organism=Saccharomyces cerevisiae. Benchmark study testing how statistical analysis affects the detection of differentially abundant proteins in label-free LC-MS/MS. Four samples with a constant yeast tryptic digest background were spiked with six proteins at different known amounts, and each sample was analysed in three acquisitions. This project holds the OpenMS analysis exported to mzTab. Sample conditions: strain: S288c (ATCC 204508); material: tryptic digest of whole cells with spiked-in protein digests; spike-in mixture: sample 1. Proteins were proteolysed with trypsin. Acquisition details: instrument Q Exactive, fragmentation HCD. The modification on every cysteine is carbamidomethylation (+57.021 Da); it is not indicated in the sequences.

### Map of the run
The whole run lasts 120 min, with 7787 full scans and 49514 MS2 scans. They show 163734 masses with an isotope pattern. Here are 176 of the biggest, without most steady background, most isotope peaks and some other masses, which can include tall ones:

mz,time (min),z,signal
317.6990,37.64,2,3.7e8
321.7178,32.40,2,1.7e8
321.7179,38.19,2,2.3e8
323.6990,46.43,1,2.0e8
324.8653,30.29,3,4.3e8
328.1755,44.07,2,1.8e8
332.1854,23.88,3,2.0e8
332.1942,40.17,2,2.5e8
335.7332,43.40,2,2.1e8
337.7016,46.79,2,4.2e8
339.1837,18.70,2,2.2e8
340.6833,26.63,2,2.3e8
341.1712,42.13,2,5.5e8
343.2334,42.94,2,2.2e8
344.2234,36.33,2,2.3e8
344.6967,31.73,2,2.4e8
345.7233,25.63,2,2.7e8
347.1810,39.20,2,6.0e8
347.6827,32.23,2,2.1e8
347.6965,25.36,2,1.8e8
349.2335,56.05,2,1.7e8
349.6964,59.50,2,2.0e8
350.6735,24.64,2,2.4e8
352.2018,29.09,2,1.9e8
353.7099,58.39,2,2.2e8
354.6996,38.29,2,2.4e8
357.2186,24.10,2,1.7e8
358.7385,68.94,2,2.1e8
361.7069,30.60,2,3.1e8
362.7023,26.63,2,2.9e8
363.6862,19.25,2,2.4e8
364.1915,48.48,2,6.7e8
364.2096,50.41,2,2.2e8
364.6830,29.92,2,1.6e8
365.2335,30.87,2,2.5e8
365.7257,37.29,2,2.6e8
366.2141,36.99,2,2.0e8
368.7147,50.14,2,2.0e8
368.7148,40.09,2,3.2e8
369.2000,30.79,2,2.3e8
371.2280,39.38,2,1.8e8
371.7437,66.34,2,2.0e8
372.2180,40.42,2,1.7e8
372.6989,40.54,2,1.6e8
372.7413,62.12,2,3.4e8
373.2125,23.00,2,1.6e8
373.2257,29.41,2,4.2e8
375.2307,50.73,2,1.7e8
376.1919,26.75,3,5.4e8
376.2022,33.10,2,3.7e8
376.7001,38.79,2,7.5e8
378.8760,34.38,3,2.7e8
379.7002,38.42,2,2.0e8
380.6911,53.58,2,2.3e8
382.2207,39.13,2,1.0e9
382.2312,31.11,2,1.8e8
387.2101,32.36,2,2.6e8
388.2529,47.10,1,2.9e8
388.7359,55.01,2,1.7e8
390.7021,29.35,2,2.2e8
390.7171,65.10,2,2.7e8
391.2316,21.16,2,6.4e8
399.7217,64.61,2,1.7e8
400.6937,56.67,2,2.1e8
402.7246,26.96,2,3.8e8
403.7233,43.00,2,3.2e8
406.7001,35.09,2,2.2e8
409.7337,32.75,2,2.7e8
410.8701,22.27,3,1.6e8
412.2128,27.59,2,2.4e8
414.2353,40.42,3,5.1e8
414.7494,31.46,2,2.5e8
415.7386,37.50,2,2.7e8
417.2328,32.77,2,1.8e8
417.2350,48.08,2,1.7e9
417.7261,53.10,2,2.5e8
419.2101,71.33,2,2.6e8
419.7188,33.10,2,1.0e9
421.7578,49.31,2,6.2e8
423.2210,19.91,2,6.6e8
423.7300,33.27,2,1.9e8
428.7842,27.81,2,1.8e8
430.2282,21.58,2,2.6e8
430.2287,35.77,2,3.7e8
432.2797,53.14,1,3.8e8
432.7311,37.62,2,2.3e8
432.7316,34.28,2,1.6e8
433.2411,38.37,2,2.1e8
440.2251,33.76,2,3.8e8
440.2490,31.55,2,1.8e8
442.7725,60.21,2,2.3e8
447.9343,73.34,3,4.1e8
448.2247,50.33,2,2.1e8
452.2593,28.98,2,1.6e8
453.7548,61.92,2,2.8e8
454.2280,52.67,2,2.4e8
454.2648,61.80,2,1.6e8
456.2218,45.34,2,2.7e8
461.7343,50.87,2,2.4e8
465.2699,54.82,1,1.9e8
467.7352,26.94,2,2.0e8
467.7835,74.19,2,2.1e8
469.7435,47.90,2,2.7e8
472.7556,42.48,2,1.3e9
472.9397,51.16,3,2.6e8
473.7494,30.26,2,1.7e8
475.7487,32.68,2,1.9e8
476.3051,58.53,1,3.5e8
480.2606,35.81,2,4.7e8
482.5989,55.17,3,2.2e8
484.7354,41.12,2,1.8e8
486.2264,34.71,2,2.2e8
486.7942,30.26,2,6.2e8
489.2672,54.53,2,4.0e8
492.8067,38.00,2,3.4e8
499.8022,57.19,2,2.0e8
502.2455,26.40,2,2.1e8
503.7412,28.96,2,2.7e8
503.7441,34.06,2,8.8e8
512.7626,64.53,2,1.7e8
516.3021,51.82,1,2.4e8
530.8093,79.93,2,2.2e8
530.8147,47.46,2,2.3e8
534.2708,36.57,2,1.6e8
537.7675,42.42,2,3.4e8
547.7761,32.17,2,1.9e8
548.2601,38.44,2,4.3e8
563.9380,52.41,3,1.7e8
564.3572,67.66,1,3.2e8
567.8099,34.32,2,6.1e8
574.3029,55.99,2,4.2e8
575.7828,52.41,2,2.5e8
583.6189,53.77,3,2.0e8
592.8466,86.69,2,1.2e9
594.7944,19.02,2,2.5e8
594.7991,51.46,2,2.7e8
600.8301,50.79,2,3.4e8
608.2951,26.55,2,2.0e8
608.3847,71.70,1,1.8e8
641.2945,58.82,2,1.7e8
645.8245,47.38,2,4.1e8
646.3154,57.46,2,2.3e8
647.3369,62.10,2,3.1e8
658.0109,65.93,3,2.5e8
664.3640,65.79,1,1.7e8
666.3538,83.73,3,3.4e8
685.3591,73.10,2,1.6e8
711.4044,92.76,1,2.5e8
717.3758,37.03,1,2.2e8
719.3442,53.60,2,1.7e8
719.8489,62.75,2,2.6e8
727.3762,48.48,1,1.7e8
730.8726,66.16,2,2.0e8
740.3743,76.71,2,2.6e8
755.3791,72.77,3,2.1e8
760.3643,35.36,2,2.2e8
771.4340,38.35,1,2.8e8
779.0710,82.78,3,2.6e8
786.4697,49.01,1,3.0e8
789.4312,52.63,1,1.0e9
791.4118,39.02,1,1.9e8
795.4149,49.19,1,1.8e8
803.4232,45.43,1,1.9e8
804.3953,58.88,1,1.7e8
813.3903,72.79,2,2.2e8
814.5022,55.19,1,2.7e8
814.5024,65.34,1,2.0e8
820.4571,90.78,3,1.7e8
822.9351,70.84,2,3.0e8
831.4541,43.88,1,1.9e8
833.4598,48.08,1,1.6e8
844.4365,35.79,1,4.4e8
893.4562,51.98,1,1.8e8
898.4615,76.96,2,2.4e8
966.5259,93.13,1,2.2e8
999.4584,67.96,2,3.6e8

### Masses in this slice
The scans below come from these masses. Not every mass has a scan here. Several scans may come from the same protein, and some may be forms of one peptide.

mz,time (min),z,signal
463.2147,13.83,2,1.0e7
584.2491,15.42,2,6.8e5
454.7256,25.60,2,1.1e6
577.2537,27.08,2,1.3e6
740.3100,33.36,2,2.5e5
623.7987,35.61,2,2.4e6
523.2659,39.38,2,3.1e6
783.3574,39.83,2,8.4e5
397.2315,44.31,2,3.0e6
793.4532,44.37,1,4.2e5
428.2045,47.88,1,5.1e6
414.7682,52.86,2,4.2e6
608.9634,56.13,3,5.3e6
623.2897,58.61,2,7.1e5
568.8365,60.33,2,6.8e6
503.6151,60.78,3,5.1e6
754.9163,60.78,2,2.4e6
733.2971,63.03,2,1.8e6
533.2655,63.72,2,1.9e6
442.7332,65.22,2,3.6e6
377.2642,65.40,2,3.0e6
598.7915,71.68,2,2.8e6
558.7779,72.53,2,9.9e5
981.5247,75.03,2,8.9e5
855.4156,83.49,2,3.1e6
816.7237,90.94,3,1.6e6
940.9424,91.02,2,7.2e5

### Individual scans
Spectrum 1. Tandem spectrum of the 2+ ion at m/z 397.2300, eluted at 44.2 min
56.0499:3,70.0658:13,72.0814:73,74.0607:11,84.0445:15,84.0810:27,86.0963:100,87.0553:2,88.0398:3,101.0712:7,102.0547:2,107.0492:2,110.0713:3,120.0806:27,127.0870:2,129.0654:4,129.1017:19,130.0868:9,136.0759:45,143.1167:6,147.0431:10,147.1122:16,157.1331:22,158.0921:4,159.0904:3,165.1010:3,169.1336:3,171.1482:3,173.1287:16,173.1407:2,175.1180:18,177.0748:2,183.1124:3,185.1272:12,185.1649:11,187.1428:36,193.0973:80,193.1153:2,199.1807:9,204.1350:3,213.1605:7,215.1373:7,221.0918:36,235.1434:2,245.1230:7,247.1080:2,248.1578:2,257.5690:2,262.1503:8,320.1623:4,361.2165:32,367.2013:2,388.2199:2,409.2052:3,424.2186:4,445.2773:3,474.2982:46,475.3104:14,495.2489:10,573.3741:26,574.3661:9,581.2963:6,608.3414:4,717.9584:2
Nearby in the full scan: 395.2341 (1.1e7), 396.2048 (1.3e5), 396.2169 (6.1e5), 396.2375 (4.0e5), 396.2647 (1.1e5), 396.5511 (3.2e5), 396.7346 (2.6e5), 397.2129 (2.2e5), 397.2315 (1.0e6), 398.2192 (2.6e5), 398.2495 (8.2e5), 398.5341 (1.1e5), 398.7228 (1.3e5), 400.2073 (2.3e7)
Fragment annotation: 175.1180 (y1 +R), 262.1503 (y2 +S), 361.2165 (y3 +V), 474.2982 (y4 +L), 573.3741 (y5 +V), 221.0918 (b2 +GY), 320.1623 (b3 +V), 158.0921 (y1-NH3), 245.1230 (y2-NH3), 193.0973 (a2), 388.2199 (parent-H2O++), 185.1649 (int(VL-CO)), 213.1605 (int(VL)), 72.0814 (V immonium), 86.0963 (L/I immonium), 136.0759 (Y immonium)
Match: GYVLVSR 98%
From: Pro-apoptotic serine protease NMA111 (NMA111, P53920)

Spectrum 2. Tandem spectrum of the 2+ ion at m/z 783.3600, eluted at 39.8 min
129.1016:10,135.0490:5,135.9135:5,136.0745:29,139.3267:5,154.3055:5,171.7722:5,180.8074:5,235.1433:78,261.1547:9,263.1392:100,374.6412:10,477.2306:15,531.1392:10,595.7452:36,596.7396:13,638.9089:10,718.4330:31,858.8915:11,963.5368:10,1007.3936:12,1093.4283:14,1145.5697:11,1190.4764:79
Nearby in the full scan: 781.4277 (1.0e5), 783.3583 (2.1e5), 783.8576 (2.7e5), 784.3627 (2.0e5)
Fragment annotation: 261.1547 (y2 +NK), 477.2306 (y4 +SE), 1093.4283 (y10), 1190.4764 (y11 +P), 595.7452 (y11++), 263.1392 (b2 +YV), 129.1016 (y1-H2O), 235.1433 (a2), 136.0745 (Y immonium)
Match: YVIPSNDNGESENK 90%
From: DNA polymerase delta small subunit (POL31, P46957)

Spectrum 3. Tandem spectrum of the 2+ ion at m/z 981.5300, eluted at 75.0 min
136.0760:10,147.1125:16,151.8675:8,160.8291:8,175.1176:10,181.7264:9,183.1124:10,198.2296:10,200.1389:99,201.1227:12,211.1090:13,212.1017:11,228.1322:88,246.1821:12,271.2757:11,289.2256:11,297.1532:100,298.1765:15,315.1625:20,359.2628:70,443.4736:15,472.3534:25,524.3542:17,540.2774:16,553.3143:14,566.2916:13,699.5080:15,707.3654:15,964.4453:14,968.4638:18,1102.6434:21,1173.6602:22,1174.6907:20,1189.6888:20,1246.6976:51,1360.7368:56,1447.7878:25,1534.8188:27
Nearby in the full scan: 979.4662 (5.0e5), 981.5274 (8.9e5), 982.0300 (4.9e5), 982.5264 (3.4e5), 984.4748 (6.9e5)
Fragment annotation: 147.1125 (y1 +K), 246.1821 (y2 +V), 359.2628 (y3 +L), 472.3534 (y4 +I), 1102.6434 (y10), 1189.6888 (y11 +S), 1246.6976 (y12 +G), 1360.7368 (y13 +N), 1447.7878 (y14 +S), 1534.8188 (y15 +S), 228.1322 (b2 +NI), 315.1625 (b3 +S), 211.1090 (b2-NH3), 297.1532 (b3-H2O), 200.1389 (a2), 183.1124 (int(IS-H2O)), 201.1227 (int(IS))
Match: NISLSSNGSNTNSTIILVK 99%
From: ADP-ribosylation factor guanine nucleotide-exchange factor SEC7 (SEC7, P11075)

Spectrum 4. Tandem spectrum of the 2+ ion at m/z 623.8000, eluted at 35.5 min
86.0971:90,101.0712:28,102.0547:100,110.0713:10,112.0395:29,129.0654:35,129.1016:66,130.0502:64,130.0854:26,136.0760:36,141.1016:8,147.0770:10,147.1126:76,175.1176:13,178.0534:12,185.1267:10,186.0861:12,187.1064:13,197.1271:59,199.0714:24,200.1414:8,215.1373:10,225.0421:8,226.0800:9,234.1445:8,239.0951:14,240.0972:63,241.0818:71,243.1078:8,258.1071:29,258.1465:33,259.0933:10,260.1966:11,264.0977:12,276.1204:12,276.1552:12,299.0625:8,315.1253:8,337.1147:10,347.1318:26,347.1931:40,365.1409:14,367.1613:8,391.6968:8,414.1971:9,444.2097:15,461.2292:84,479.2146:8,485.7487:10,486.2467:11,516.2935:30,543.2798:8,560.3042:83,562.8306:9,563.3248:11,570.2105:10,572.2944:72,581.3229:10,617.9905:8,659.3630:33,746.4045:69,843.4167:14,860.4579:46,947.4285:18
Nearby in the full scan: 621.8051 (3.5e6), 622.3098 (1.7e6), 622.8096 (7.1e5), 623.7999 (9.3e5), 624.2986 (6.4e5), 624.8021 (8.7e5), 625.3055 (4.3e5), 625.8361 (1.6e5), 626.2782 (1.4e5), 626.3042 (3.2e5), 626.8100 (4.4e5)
Fragment annotation: 147.1126 (y1 +K), 276.1552 (y2 +E), 347.1931 (y3 +A), 461.2292 (y4 +N), 560.3042 (y5 +V), 746.4045 (y7 +SV), 860.4579 (y8 +N), 130.0502 (b1 +(ac)-S), 259.0933 (b2 +E), 129.1016 (y1-H2O), 130.0854 (y1-NH3), 258.1465 (y2-H2O), 444.2097 (y4-NH3), 543.2798 (y5-NH3), 843.4167 (y8-NH3), 485.7487 (y9-H2O++), 486.2467 (y9-NH3++), 241.0818 (b2-H2O), 570.2105 (b5-H2O), 102.0547 (a1), 186.0861 (int(NA)), 187.1064 (int(SV)), 240.0972 (int(EQ-H2O)), 243.1078 (int(QN)), 258.1071 (int(EQ)), 414.1971 (int(VNAE)), 101.0712 (Q immonium)
Match: (ac)-SEQNSVVNAEK 99%
From: ADP-ribosylation factor guanine nucleotide-exchange factor SEC7 (SEC7, P11075)

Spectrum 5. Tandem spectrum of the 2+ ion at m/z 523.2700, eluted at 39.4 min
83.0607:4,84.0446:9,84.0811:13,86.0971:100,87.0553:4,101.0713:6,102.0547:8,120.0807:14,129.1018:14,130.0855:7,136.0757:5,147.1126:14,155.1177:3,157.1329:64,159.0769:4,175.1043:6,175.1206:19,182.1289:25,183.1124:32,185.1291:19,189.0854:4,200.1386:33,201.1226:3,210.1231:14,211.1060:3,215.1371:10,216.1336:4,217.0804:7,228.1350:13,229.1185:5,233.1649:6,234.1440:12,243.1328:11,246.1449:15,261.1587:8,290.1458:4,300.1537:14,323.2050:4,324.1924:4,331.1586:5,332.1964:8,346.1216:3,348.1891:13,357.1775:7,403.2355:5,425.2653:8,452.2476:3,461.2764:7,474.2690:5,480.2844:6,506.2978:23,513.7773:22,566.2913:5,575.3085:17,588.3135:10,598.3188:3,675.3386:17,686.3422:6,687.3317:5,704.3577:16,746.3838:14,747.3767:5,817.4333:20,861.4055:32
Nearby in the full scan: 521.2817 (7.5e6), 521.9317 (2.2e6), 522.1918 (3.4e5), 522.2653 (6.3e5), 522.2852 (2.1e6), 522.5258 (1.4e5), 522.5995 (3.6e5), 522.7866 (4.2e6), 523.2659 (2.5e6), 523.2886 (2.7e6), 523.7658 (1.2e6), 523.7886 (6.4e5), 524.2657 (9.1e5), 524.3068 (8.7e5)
Fragment annotation: 175.1206 (y1 +R), 290.1458 (y2 +D), 403.2355 (y3 +I), 474.2690 (y4 +A), 588.3135 (y5 +N), 675.3386 (y6 +S), 746.3838 (y7 +A), 861.4055 (y8 +D), 185.1291 (b2 +AL), 300.1537 (b3 +D), 157.1329 (a2), 86.0971 (L/I immonium), 87.0553 (N immonium)
Match: ALDASNAIDR 90%
From: Replication factor C subunit 2 (RFC2, P40348)

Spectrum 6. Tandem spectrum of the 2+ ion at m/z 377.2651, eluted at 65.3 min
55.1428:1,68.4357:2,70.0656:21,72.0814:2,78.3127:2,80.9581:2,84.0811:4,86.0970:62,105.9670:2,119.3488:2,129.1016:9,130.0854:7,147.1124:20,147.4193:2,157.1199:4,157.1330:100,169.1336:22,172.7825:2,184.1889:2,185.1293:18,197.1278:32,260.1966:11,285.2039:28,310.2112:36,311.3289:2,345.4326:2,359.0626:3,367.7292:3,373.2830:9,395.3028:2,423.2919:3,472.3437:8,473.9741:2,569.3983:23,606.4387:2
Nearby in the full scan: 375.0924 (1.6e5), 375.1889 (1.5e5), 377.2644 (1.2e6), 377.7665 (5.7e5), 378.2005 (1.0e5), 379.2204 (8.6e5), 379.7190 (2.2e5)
Fragment annotation: 147.1124 (y1 +K), 260.1966 (y2 +I), 373.2830 (y3 +L), 472.3437 (y4 +V), 569.3983 (y5 +P), 285.2039 (y5++), 185.1293 (b2 +AI), 129.1016 (y1-H2O), 130.0854 (y1-NH3), 157.1330 (a2), 169.1336 (int(PV-CO)), 197.1278 (int(PV)), 310.2112 (int(IPV)), 70.0656 (P immonium), 72.0814 (V immonium), 84.0811 (K-NH3 immonium), 86.0970 (L/I immonium)
Match: AIPVLIK 85%
From: ADP-ribosylation factor guanine nucleotide-exchange factor SEC7 (SEC7, P11075)

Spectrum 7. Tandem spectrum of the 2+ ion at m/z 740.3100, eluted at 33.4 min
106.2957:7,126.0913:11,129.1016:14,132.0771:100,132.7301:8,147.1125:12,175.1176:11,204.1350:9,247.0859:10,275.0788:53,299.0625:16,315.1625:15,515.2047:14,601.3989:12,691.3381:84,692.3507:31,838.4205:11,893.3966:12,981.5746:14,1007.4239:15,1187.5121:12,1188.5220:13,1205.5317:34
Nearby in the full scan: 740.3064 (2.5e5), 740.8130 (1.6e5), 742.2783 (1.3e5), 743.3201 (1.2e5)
Fragment annotation: 147.1125 (y1 +K), 204.1350 (y2 +G), 691.3381 (y6), 893.3966 (y8 +SD), 1007.4239 (y9 +N), 1205.5317 (y11 +PT), 275.0788 (b2 +NC), 129.1016 (y1-H2O), 315.1625 (y3-H2O), 1187.5121 (y11-H2O), 1188.5220 (y11-NH3), 247.0859 (a2), 515.2047 (int(PTNSD))
Match: NCPTNSDPNFEGK 99%
From: Protein MPE1 (MPE1, P35728)

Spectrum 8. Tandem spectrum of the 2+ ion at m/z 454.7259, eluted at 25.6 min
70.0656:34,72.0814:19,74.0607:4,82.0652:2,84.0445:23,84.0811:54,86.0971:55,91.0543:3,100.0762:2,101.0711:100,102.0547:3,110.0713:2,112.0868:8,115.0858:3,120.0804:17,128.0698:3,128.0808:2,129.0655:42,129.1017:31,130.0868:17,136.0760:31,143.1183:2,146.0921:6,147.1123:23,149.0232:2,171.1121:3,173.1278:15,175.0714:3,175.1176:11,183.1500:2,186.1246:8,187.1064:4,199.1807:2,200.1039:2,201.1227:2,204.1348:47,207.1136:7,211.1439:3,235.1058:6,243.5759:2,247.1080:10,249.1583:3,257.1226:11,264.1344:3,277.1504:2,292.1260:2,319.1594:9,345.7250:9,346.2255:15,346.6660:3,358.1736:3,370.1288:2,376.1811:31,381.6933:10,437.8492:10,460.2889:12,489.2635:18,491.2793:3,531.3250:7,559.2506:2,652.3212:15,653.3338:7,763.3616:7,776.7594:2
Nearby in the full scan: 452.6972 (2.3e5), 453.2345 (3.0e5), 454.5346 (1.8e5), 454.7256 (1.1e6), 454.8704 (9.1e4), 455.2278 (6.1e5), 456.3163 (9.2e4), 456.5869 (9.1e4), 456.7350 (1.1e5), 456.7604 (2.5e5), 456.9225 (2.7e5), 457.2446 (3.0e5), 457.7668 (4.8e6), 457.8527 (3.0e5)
Fragment annotation: 147.1123 (y1 +K), 204.1348 (y2 +G), 319.1594 (y3 +D), 376.1811 (y4 +G), 489.2635 (y5 +L), 652.3212 (y6 +Y), 129.0655 (b2 +GA), 257.1226 (b3 +Q), 129.1017 (y1-H2O), 130.0868 (y1-NH3), 186.1246 (y2-H2O), 187.1064 (y2-NH3), 358.1736 (y4-H2O), 763.3616 (y7-NH3), 381.6933 (y7-H2O++), 101.0711 (a2), 143.1183 (int(LG-CO)), 171.1121 (int(LG)), 200.1039 (int(AQ)), 264.1344 (int(QY-CO)), 292.1260 (int(QY)), 84.0445 (Q-NH3 immonium), 84.0811 (K-NH3 immonium), 86.0971 (L/I immonium), 136.0760 (Y immonium)
Match: GAQYLGDGK 99%
From: Replication factor C subunit 2 (RFC2, P40348)

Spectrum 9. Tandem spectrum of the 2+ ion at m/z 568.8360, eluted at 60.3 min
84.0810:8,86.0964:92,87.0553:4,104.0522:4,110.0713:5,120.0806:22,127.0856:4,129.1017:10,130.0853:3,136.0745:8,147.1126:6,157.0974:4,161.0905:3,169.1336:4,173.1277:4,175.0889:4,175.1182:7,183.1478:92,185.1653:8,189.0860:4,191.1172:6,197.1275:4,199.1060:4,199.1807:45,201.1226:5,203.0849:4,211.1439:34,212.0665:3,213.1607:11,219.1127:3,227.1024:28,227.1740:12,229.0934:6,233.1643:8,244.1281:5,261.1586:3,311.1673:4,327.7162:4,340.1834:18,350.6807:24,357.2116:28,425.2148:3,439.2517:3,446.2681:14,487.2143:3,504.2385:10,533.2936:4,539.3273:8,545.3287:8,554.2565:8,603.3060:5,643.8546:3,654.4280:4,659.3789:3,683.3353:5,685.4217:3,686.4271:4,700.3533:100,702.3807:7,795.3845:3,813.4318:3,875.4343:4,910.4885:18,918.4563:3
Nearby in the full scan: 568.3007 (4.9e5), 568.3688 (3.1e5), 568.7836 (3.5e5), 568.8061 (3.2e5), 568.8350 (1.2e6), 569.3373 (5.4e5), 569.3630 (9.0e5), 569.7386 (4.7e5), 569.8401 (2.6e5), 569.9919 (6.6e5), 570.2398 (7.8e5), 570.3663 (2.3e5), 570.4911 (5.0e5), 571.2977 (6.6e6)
Fragment annotation: 147.1126 (y1 +K), 504.2385 (y4 +NNE), 603.3060 (y5 +V), 700.3533 (y6 +P), 350.6807 (y6++), 813.4318 (y7 +I), 910.4885 (y8 +P), 227.1740 (b2 +II), 129.1017 (y1-H2O), 130.0853 (y1-NH3), 487.2143 (y4-NH3), 683.3353 (y6-NH3), 199.1807 (a2), 169.1336 (int(PV-CO)), 183.1478 (int(IP-CO)), 197.1275 (int(PV)), 211.1439 (int(IP)), 229.0934 (int(NN)), 311.1673 (int(PVN)), 84.0810 (K-NH3 immonium), 86.0964 (L/I immonium), 87.0553 (N immonium)
Match: IIPIPVNNEK 99%
From: Pro-apoptotic serine protease NMA111 (NMA111, P53920)

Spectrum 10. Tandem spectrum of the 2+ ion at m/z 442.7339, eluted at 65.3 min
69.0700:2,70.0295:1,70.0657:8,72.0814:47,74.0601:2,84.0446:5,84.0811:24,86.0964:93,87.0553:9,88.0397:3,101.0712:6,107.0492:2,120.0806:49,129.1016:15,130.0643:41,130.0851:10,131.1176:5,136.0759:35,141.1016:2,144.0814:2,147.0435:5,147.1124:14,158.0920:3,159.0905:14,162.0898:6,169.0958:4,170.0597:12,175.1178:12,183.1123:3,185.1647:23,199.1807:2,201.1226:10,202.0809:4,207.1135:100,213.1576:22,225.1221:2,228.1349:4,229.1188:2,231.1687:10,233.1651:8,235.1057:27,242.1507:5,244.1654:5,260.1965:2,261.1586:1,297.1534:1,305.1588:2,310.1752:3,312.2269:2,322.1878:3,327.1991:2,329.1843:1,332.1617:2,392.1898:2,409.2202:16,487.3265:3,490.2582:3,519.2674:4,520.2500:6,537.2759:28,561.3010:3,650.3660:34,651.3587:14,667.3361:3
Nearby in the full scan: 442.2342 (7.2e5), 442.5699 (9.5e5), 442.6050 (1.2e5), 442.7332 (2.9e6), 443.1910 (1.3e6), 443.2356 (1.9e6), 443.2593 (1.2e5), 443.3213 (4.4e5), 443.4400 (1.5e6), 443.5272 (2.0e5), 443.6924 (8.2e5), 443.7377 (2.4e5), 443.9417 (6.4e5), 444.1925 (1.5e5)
Fragment annotation: 175.1178 (y1 +R), 322.1878 (y2 +F), 409.2202 (y3 +S), 537.2759 (y4 +Q), 650.3660 (y5 +L), 235.1057 (b2 +SF), 158.0920 (y1-NH3), 305.1588 (y2-NH3), 392.1898 (y3-NH3), 519.2674 (y4-H2O), 520.2500 (y4-NH3), 207.1135 (a2), 233.1651 (int(FL-CO)), 242.1507 (int(LQ)), 261.1586 (int(FL)), 329.1843 (int(LQS)), 84.0446 (Q-NH3 immonium), 86.0964 (L/I immonium), 101.0712 (Q immonium), 120.0806 (F immonium)
Match: SFLQSFR 99%
From: ADP-ribosylation factor guanine nucleotide-exchange factor SEC7 (SEC7, P11075)

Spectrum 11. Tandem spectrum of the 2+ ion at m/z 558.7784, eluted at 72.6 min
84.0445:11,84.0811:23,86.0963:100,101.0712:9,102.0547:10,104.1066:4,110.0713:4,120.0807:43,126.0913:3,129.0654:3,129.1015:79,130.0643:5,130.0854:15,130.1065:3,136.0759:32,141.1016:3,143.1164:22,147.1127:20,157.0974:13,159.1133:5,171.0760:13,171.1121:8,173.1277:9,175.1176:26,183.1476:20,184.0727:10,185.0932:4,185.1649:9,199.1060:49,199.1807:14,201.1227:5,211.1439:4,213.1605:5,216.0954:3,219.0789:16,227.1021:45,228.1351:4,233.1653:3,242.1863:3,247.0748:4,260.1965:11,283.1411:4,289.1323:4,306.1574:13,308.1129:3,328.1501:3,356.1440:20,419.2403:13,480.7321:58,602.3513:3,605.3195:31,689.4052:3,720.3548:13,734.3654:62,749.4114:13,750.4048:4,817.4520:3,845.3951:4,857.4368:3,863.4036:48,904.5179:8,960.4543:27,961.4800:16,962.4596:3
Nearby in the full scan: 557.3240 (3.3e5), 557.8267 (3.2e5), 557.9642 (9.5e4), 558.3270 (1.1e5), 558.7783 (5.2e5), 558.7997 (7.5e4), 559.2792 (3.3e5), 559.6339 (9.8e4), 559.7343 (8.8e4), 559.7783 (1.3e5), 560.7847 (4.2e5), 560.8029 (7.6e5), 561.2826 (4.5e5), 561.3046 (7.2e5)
Fragment annotation: 175.1176 (y1 +R), 306.1574 (y2 +M), 419.2403 (y3 +I), 605.3195 (y4 +W), 734.3654 (y5 +E), 863.4036 (y6 +E), 960.4543 (y7 +P), 480.7321 (y7++), 157.0974 (b2 +GV), 289.1323 (y2-NH3), 845.3951 (y6-H2O), 129.1015 (a2), 199.1060 (int(PE-CO)), 227.1021 (int(PE)), 356.1440 (int(PEE)), 84.0445 (E-H2O immonium), 86.0963 (L/I immonium), 102.0547 (E immonium), 130.1065 (a2 isotope)
Match: GVPEEWIMR 99%
From: Pro-apoptotic serine protease NMA111 (NMA111, P53920)

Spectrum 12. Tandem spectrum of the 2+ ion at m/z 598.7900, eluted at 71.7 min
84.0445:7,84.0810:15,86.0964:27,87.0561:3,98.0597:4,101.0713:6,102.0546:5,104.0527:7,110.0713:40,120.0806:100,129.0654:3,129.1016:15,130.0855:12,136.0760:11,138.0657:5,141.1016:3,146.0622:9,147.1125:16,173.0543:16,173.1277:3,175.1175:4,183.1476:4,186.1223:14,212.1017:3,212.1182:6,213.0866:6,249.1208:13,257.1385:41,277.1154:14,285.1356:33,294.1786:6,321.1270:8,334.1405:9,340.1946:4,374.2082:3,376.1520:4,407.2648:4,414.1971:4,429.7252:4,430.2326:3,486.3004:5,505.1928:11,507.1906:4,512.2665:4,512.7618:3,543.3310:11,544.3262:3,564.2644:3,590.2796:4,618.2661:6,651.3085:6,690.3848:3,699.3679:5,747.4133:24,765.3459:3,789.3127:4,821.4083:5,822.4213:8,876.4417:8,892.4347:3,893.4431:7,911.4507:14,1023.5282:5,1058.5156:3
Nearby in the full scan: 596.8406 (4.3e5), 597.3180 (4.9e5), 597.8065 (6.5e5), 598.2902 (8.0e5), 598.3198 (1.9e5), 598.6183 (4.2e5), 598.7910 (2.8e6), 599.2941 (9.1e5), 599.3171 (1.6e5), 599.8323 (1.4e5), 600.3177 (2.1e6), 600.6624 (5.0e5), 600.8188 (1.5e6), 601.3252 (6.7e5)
Fragment annotation: 147.1125 (y1 +K), 486.3004 (y4 +PNK), 543.3310 (y5 +G), 690.3848 (y6 +F), 747.4133 (y7 +G), 374.2082 (y7++), 876.4417 (y8 +E), 1023.5282 (y9 +F), 512.2665 (y9++), 321.1270 (b2 +(ac)-MF), 507.1906 (b4 +EG), 129.1016 (y1-H2O), 130.0855 (y1-NH3), 429.7252 (y8-H2O++), 146.0622 (a1), 590.2796 (parent-NH3++), 334.1405 (int(FEG)), 340.1946 (int(PNK)), 84.0445 (E-H2O immonium), 84.0810 (K-NH3 immonium), 87.0561 (N immonium), 102.0546 (E immonium), 104.0527 (M immonium), 120.0806 (F immonium)
Match: (ac)-MFEGFGPNKK 99%
From: Replication factor C subunit 2 (RFC2, P40348)

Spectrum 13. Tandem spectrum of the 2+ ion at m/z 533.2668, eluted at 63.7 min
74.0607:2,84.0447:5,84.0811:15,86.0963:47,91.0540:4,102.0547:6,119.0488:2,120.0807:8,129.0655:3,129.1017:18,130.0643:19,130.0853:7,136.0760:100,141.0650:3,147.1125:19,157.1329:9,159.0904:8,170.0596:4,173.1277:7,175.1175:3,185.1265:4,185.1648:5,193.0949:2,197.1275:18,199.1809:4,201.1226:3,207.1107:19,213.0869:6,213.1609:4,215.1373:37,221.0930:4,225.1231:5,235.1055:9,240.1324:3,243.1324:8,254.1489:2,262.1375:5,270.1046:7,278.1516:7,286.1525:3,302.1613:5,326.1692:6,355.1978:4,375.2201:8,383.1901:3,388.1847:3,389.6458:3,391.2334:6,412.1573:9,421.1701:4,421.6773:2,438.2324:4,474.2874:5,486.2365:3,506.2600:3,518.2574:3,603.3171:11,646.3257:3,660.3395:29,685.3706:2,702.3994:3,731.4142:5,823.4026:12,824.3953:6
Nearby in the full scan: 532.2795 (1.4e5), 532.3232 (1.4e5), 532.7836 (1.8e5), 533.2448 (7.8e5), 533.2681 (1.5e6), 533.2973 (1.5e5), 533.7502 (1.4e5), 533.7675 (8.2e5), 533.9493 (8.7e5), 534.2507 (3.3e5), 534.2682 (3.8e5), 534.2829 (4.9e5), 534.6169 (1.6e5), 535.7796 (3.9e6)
Fragment annotation: 147.1125 (y1 +K), 278.1516 (y2 +M), 391.2334 (y3 +L), 506.2600 (y4 +D), 603.3171 (y5 +P), 302.1613 (y5++), 660.3395 (y6 +G), 823.4026 (y7 +Y), 243.1324 (b2 +EL), 129.1017 (y1-H2O), 130.0853 (y1-NH3), 225.1231 (b2-H2O), 388.1847 (b3-H2O), 102.0547 (a1), 215.1373 (a2), 193.0949 (int(YG-CO)), 213.0869 (int(PD)), 221.0930 (int(YG)), 326.1692 (int(PDL)), 383.1901 (int(GPDL)), 84.0447 (E-H2O immonium), 84.0811 (K-NH3 immonium), 86.0963 (L/I immonium), 136.0760 (Y immonium)
Match: ELYGPDLMK 99%
From: Replication factor C subunit 2 (RFC2, P40348)

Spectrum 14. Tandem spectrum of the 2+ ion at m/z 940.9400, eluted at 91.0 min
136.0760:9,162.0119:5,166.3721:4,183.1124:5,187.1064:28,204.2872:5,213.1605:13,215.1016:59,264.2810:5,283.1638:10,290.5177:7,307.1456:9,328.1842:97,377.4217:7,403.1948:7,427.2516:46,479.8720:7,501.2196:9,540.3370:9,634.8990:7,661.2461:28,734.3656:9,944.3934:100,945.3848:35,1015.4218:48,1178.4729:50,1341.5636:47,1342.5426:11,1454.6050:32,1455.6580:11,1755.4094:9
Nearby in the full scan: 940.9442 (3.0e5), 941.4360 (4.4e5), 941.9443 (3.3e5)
Fragment annotation: 307.1456 (y2 +CK), 501.2196 (y4 +GH), 661.2461 (y5 +C), 944.3934 (y7 +PW), 1015.4218 (y8 +A), 1178.4729 (y9 +Y), 1341.5636 (y10 +Y), 215.1016 (b2 +DV), 328.1842 (b3 +L), 427.2516 (b4 +V), 540.3370 (b5 +L), 187.1064 (a2), 213.1605 (int(VL)), 136.0760 (Y immonium)
Match: DVLVLYYAPWCGHCK 99%
From: Protein disulfide-isomerase (PDI1, P17967)

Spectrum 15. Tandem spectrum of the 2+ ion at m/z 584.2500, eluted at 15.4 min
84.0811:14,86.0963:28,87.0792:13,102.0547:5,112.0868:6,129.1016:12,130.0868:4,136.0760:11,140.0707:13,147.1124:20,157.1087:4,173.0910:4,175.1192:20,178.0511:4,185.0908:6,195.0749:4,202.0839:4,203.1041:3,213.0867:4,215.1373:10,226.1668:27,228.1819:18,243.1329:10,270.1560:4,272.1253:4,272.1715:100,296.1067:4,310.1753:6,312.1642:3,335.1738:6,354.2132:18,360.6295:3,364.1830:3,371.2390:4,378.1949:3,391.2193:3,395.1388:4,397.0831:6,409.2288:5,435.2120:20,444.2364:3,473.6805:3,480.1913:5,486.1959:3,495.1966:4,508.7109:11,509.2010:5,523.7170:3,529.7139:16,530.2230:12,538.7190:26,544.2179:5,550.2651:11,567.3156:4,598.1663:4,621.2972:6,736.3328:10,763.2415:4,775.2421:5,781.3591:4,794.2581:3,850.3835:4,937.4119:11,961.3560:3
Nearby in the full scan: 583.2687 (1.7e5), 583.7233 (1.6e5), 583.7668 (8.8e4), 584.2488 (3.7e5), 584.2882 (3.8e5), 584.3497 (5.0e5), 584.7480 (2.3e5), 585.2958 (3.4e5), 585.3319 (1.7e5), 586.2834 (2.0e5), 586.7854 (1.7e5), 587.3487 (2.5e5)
Fragment annotation: 147.1124 (y1 +K), 335.1738 (y3 +GM), 550.2651 (y5 +TN), 621.2972 (y6 +A), 736.3328 (y7 +D), 850.3835 (y8 +N), 937.4119 (y9 +S), 129.1016 (y1-H2O), 130.0868 (y1-NH3), 213.0867 (b2-H2O), 102.0547 (a1), 203.1041 (a2), 84.0811 (K-NH3 immonium)
Match: ETSNDATNGMK 90%
From: ADP-ribosylation factor guanine nucleotide-exchange factor SEC7 (SEC7, P11075)

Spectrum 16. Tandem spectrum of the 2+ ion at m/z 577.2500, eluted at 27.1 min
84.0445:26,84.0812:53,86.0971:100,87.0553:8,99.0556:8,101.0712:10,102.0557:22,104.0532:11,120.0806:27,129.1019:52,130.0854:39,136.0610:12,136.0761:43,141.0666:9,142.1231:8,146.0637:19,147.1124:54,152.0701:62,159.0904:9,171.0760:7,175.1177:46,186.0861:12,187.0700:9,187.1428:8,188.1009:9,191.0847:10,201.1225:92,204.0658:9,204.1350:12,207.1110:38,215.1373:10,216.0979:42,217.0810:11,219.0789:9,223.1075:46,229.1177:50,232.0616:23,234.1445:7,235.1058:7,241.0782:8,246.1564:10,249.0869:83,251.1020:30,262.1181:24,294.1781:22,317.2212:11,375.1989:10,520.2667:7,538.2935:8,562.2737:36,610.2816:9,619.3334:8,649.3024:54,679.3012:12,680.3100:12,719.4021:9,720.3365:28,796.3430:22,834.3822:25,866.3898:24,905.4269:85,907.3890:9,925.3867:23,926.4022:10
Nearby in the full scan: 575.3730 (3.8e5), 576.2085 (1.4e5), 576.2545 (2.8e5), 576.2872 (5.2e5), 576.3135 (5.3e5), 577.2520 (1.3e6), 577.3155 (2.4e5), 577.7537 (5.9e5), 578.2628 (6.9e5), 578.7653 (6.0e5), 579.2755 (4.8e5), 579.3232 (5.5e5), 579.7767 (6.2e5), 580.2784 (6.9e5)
Fragment annotation: 147.1124 (y1 +K), 294.1781 (y2 +F), 610.2816 (y5 +SND), 796.3430 (y7 +GE), 925.3867 (y8 +E), 229.1177 (b2 +VE), 129.1019 (y1-H2O), 130.0854 (y1-NH3), 201.1225 (a2), 84.0445 (E-H2O immonium), 84.0812 (K-NH3 immonium), 87.0553 (N immonium), 102.0557 (E immonium), 120.0806 (F immonium)
Match: VEEGESNDFK 99%
From: DNA polymerase delta small subunit (POL31, P46957)

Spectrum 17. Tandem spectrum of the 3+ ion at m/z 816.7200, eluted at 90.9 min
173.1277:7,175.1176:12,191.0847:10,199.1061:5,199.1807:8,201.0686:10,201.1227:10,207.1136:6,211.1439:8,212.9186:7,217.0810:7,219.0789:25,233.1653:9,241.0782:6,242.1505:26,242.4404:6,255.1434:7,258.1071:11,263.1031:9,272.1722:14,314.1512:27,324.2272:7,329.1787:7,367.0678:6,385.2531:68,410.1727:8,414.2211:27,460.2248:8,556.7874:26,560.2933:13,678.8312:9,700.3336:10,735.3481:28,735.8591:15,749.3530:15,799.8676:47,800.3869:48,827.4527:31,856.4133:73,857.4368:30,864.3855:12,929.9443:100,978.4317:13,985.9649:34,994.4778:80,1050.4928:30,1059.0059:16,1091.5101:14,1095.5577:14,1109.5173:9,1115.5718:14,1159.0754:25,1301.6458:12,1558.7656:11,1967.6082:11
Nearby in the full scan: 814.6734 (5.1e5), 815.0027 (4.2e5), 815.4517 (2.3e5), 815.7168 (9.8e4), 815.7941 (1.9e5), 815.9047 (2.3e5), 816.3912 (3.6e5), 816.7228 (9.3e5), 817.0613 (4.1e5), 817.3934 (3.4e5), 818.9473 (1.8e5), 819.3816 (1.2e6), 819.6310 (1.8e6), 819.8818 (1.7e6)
Fragment annotation: 175.1176 (y1 +R), 272.1722 (y2 +P), 385.2531 (y3 +L), 827.4527 (y7), 414.2211 (y7++), 556.7874 (y10++ +GID), 735.3481 (y13++ +NNE), 799.8676 (y14++ +E), 856.4133 (y15++ +L), 929.9443 (y16++ +F), 994.4778 (y17++ +E), 219.0789 (b2 +MS), 460.2248 (b4 +LQ), 255.1434 (y2-NH3), 1095.5577 (y10-NH3), 985.9649 (y17-NH3++), 201.0686 (b2-H2O), 314.1512 (b3-H2O), 191.0847 (a2), 173.1277 (int(SL-CO)), 201.1227 (int(SL)), 211.1439 (int(LP)), 258.1071 (int(QE)), 329.1787 (int(SLQ))
Match: MSLQEFLENNEGIDNGRDLPR selected as M+1 65% / MSLQ(deam)EFLENNEGIDNGRDLPR 35%
From: ADP-ribosylation factor guanine nucleotide-exchange factor SEC7 (SEC7, P11075)

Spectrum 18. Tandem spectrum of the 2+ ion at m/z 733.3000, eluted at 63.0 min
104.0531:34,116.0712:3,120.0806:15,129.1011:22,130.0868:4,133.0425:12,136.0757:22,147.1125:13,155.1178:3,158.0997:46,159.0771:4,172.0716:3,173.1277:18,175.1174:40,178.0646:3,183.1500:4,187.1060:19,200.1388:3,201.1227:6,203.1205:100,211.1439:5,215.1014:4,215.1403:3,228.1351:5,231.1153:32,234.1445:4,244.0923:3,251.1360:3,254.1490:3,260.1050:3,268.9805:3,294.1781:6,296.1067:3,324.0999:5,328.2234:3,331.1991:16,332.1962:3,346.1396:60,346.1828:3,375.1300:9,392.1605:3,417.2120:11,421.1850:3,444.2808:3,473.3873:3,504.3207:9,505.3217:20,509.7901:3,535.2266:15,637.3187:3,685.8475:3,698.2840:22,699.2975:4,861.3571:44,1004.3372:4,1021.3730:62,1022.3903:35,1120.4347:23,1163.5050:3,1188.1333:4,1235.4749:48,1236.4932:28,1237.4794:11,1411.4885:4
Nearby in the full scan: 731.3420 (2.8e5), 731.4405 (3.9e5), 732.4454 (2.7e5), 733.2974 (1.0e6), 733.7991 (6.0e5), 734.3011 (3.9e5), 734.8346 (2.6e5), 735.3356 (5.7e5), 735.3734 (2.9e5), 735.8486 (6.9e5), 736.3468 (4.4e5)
Fragment annotation: 175.1174 (y1 +R), 421.1850 (y3 +MD), 535.2266 (y4 +N), 698.2840 (y5 +Y), 861.3571 (y6 +Y), 1021.3730 (y7 +C), 1120.4347 (y8 +V), 1235.4749 (y9 +D), 231.1153 (b2 +MV), 346.1396 (b3 +D), 1004.3372 (y7-NH3), 203.1205 (a2), 187.1060 (int(VD-CO)), 215.1014 (int(VD)), 260.1050 (int(VC)), 296.1067 (int(CY-CO)), 324.0999 (int(CY)), 375.1300 (int(DVC)), 104.0531 (M immonium), 133.0425 (C(cam) immonium), 136.0757 (Y immonium)
Match: MVDVCYYNMDR 99%
From: ADP-ribosylation factor guanine nucleotide-exchange factor SEC7 (SEC7, P11075)

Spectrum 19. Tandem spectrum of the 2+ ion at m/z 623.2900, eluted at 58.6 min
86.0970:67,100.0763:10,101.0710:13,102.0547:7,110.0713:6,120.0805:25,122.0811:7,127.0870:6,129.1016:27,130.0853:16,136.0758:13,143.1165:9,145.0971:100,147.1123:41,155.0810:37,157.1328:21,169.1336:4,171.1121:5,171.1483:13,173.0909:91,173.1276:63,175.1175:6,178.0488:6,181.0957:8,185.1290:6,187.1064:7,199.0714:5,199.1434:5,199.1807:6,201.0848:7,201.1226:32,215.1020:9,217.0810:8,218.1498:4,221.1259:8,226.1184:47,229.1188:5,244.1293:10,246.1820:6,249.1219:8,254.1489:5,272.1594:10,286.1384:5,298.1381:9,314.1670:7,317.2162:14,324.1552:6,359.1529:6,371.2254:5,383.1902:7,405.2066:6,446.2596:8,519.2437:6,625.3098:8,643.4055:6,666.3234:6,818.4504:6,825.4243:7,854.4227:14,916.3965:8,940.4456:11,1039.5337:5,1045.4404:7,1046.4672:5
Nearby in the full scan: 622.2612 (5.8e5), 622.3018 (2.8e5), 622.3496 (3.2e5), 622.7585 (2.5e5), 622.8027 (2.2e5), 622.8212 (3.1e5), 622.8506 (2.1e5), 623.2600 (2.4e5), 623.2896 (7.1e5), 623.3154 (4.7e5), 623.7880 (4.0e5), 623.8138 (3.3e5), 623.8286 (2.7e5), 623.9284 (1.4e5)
Fragment annotation: 147.1123 (y1 +K), 405.2066 (y4 +GSN), 519.2437 (y5 +N), 666.3234 (y6 +F), 916.3965 (y8 +SY), 1045.4404 (y9 +E), 201.1226 (b2 +SL), 129.1016 (y1-H2O), 130.0853 (y1-NH3), 244.1293 (y2-NH3), 173.1276 (a2), 86.0970 (L/I immonium), 102.0547 (E immonium), 120.0805 (F immonium), 136.0758 (Y immonium)
Match: SLESYFNGSNK 99%
From: DNA polymerase delta small subunit (POL31, P46957)

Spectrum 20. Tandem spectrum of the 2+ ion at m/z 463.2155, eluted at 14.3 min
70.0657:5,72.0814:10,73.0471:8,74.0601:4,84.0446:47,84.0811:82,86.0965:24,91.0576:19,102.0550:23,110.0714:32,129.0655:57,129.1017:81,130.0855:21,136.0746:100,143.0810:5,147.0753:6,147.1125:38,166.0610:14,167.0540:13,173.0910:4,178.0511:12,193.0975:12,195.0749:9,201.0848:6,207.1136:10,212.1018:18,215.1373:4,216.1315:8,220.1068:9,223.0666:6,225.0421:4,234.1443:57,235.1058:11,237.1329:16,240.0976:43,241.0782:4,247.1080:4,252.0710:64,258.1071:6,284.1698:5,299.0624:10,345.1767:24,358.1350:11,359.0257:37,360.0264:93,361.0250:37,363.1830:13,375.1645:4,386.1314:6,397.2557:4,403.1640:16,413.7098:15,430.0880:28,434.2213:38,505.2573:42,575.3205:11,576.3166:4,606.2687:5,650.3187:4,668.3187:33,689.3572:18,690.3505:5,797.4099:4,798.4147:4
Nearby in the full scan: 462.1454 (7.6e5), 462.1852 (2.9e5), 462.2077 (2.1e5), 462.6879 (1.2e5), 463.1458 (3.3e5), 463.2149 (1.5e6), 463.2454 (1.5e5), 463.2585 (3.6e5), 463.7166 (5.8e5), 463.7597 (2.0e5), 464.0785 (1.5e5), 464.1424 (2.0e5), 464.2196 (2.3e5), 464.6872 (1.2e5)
Fragment annotation: 147.1125 (y1 +K), 234.1443 (y2 +S), 363.1830 (y3 +E), 434.2213 (y4 +A), 505.2573 (y5 +A), 668.3187 (y6 +Y), 258.1071 (b2 +EQ), 129.1017 (y1-H2O), 130.0855 (y1-NH3), 216.1315 (y2-H2O), 345.1767 (y3-H2O), 650.3187 (y6-H2O), 240.0976 (b2-H2O), 241.0782 (b2-NH3), 403.1640 (b3-H2O), 102.0550 (a1), 84.0446 (E-H2O immonium), 84.0811 (K-NH3 immonium), 136.0746 (Y immonium)
Match: EQYAAESK 99%
From: Large ribosomal subunit protein uL18 (RPL5, P26321)

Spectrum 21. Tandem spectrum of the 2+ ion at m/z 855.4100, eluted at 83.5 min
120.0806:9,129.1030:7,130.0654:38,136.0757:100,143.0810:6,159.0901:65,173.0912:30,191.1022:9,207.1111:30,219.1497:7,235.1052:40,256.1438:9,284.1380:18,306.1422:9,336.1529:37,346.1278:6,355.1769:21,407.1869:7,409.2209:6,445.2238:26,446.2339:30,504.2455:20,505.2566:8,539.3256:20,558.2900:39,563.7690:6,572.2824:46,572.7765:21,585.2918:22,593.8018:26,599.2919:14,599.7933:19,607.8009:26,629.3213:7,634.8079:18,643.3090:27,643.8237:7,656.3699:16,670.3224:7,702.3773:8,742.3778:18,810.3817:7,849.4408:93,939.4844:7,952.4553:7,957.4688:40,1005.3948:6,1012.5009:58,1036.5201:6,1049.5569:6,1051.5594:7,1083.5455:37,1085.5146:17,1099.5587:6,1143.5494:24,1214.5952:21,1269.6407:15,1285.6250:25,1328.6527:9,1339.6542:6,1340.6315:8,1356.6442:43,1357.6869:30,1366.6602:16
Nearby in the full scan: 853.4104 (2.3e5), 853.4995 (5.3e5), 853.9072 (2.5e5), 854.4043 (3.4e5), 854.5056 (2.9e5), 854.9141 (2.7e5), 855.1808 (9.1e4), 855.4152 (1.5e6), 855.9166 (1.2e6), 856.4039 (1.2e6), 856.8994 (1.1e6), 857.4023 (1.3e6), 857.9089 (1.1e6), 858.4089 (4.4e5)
Fragment annotation: 191.1022 (y2 +AT), 572.2824 (b5), 742.3778 (b7 +GL), 957.4688 (b9 +TN), 1143.5494 (b10 +W), 1214.5952 (b11 +A), 607.8009 (b11++), 1285.6250 (b12 +A), 643.3090 (b12++), 1356.6442 (b13 +A), 173.0912 (y2-H2O), 336.1529 (y3-H2O), 407.1869 (y4-H2O), 939.4844 (b9-H2O), 563.7690 (b10-NH3++), 599.2919 (b11-NH3++), 634.8079 (b12-NH3++), 1339.6542 (b13-NH3), 670.3224 (b13-NH3++), 143.0810 (int(AA)), 207.1111 (int(AY-CO)), 235.1052 (int(AY)), 306.1422 (int(AAY)), 136.0757 (Y immonium), 159.0901 (W immonium), 599.7933 (b11-NH3++ isotope)
Match: YGITHGLTNWAAAYAT 99%
From: Large ribosomal subunit protein uL18 (RPL5, P26321)

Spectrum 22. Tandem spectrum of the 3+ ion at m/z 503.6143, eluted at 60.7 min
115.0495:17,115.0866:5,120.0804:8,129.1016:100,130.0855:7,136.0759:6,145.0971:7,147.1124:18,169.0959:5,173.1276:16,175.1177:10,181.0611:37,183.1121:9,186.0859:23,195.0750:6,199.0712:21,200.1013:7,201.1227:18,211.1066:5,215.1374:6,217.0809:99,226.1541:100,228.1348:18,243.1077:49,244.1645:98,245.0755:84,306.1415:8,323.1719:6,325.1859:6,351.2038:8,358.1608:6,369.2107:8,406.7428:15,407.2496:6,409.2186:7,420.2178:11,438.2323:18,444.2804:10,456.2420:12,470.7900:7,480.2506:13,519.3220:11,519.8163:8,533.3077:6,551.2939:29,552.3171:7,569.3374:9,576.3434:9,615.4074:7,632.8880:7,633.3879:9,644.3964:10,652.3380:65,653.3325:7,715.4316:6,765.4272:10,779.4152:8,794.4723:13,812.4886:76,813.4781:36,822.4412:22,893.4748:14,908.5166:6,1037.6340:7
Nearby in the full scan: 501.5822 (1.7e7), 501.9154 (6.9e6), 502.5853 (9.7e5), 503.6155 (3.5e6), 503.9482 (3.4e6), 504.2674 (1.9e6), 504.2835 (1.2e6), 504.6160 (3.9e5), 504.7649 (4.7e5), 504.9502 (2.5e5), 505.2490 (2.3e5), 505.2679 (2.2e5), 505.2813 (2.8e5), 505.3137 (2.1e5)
Fragment annotation: 147.1124 (y1 +K), 244.1645 (y2 +P), 444.2804 (y4 +SI), 644.3964 (y6 +SL), 715.4316 (y7 +A), 812.4886 (y8 +P), 406.7428 (y8++), 470.7900 (y9++ +K), 1037.6340 (y10 +P), 519.3220 (y10++), 576.3434 (y11++ +N), 632.8880 (y12++ +L), 245.0755 (b2 +DE), 358.1608 (b3 +L), 129.1016 (y1-H2O), 130.0855 (y1-NH3), 226.1541 (y2-H2O), 794.4723 (y8-H2O), 217.0809 (a2), 325.1859 (int(LNP)), 369.2107 (int(PASL)), 456.2420 (int(PASLS)), 633.3879 (y12++ isotope)
Match: DELNPKPASLSIPK 99%
From: ADP-ribosylation factor guanine nucleotide-exchange factor SEC7 (SEC7, P11075)

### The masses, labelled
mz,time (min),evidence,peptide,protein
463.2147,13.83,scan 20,EQYAAESK,RPL5
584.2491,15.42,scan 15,ETSNDATNGMK,SEC7
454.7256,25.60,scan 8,GAQYLGDGK,RFC2
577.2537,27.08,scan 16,VEEGESNDFK,POL31
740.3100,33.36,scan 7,NCPTNSDPNFEGK,MPE1
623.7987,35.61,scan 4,(ac)-SEQNSVVNAEK,SEC7
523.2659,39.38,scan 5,ALDASNAIDR,RFC2
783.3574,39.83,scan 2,YVIPSNDNGESENK,POL31
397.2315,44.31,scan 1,GYVLVSR,NMA111
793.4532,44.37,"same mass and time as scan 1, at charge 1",GYVLVSR,NMA111
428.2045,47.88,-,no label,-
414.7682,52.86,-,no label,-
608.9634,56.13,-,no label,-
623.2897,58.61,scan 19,SLESYFNGSNK,POL31
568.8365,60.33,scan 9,IIPIPVNNEK,NMA111
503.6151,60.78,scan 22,DELNPKPASLSIPK,SEC7
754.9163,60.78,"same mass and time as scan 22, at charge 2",DELNPKPASLSIPK,SEC7
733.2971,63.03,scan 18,MVDVCYYNMDR,SEC7
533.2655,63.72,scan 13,ELYGPDLMK,RFC2
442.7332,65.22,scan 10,SFLQSFR,SEC7
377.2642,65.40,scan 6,AIPVLIK,SEC7
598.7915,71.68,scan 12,(ac)-MFEGFGPNKK,RFC2
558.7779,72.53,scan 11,GVPEEWIMR,NMA111
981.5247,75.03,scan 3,NISLSSNGSNTNSTIILVK,SEC7
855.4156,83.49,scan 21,YGITHGLTNWAAAYAT,RPL5
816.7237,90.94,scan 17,MSLQEFLENNEGIDNGRDLPR selected as M+1 (uncertain),SEC7
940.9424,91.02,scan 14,DVLVLYYAPWCGHCK,PDI1

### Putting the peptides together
- Scans 1, 9 and 11: 3 peptides of Pro-apoptotic serine protease NMA111 (NMA111, P53920). These scans cover residues 533-542, 581-587 and 776-784 of its 997 residues.
- Scans 2, 16 and 19: 3 peptides of DNA polymerase delta small subunit (POL31, P46957). These scans cover residues 323-333 and 366-389 of its 487 residues.
- Scans 3, 4, 6, 10, 15, 17, 18 and 22: 8 peptides of ADP-ribosylation factor guanine nucleotide-exchange factor SEC7 (SEC7, P11075). These scans cover residues 2-12, 65-75, 210-228, 845-851, 913-919, 975-995, 1318-1328 and 1781-1794 of its 2009 residues.
- Scans 5, 8, 12 and 13: 4 peptides of Replication factor C subunit 2 (RFC2, P40348). These scans cover residues 1-10, 81-89, 191-200 and 241-249 of its 353 residues.
- Scans 20 and 21: 2 peptides of Large ribosomal subunit protein uL18 (RPL5, P26321). These scans cover residues 86-101 and 263-270 of its 297 residues.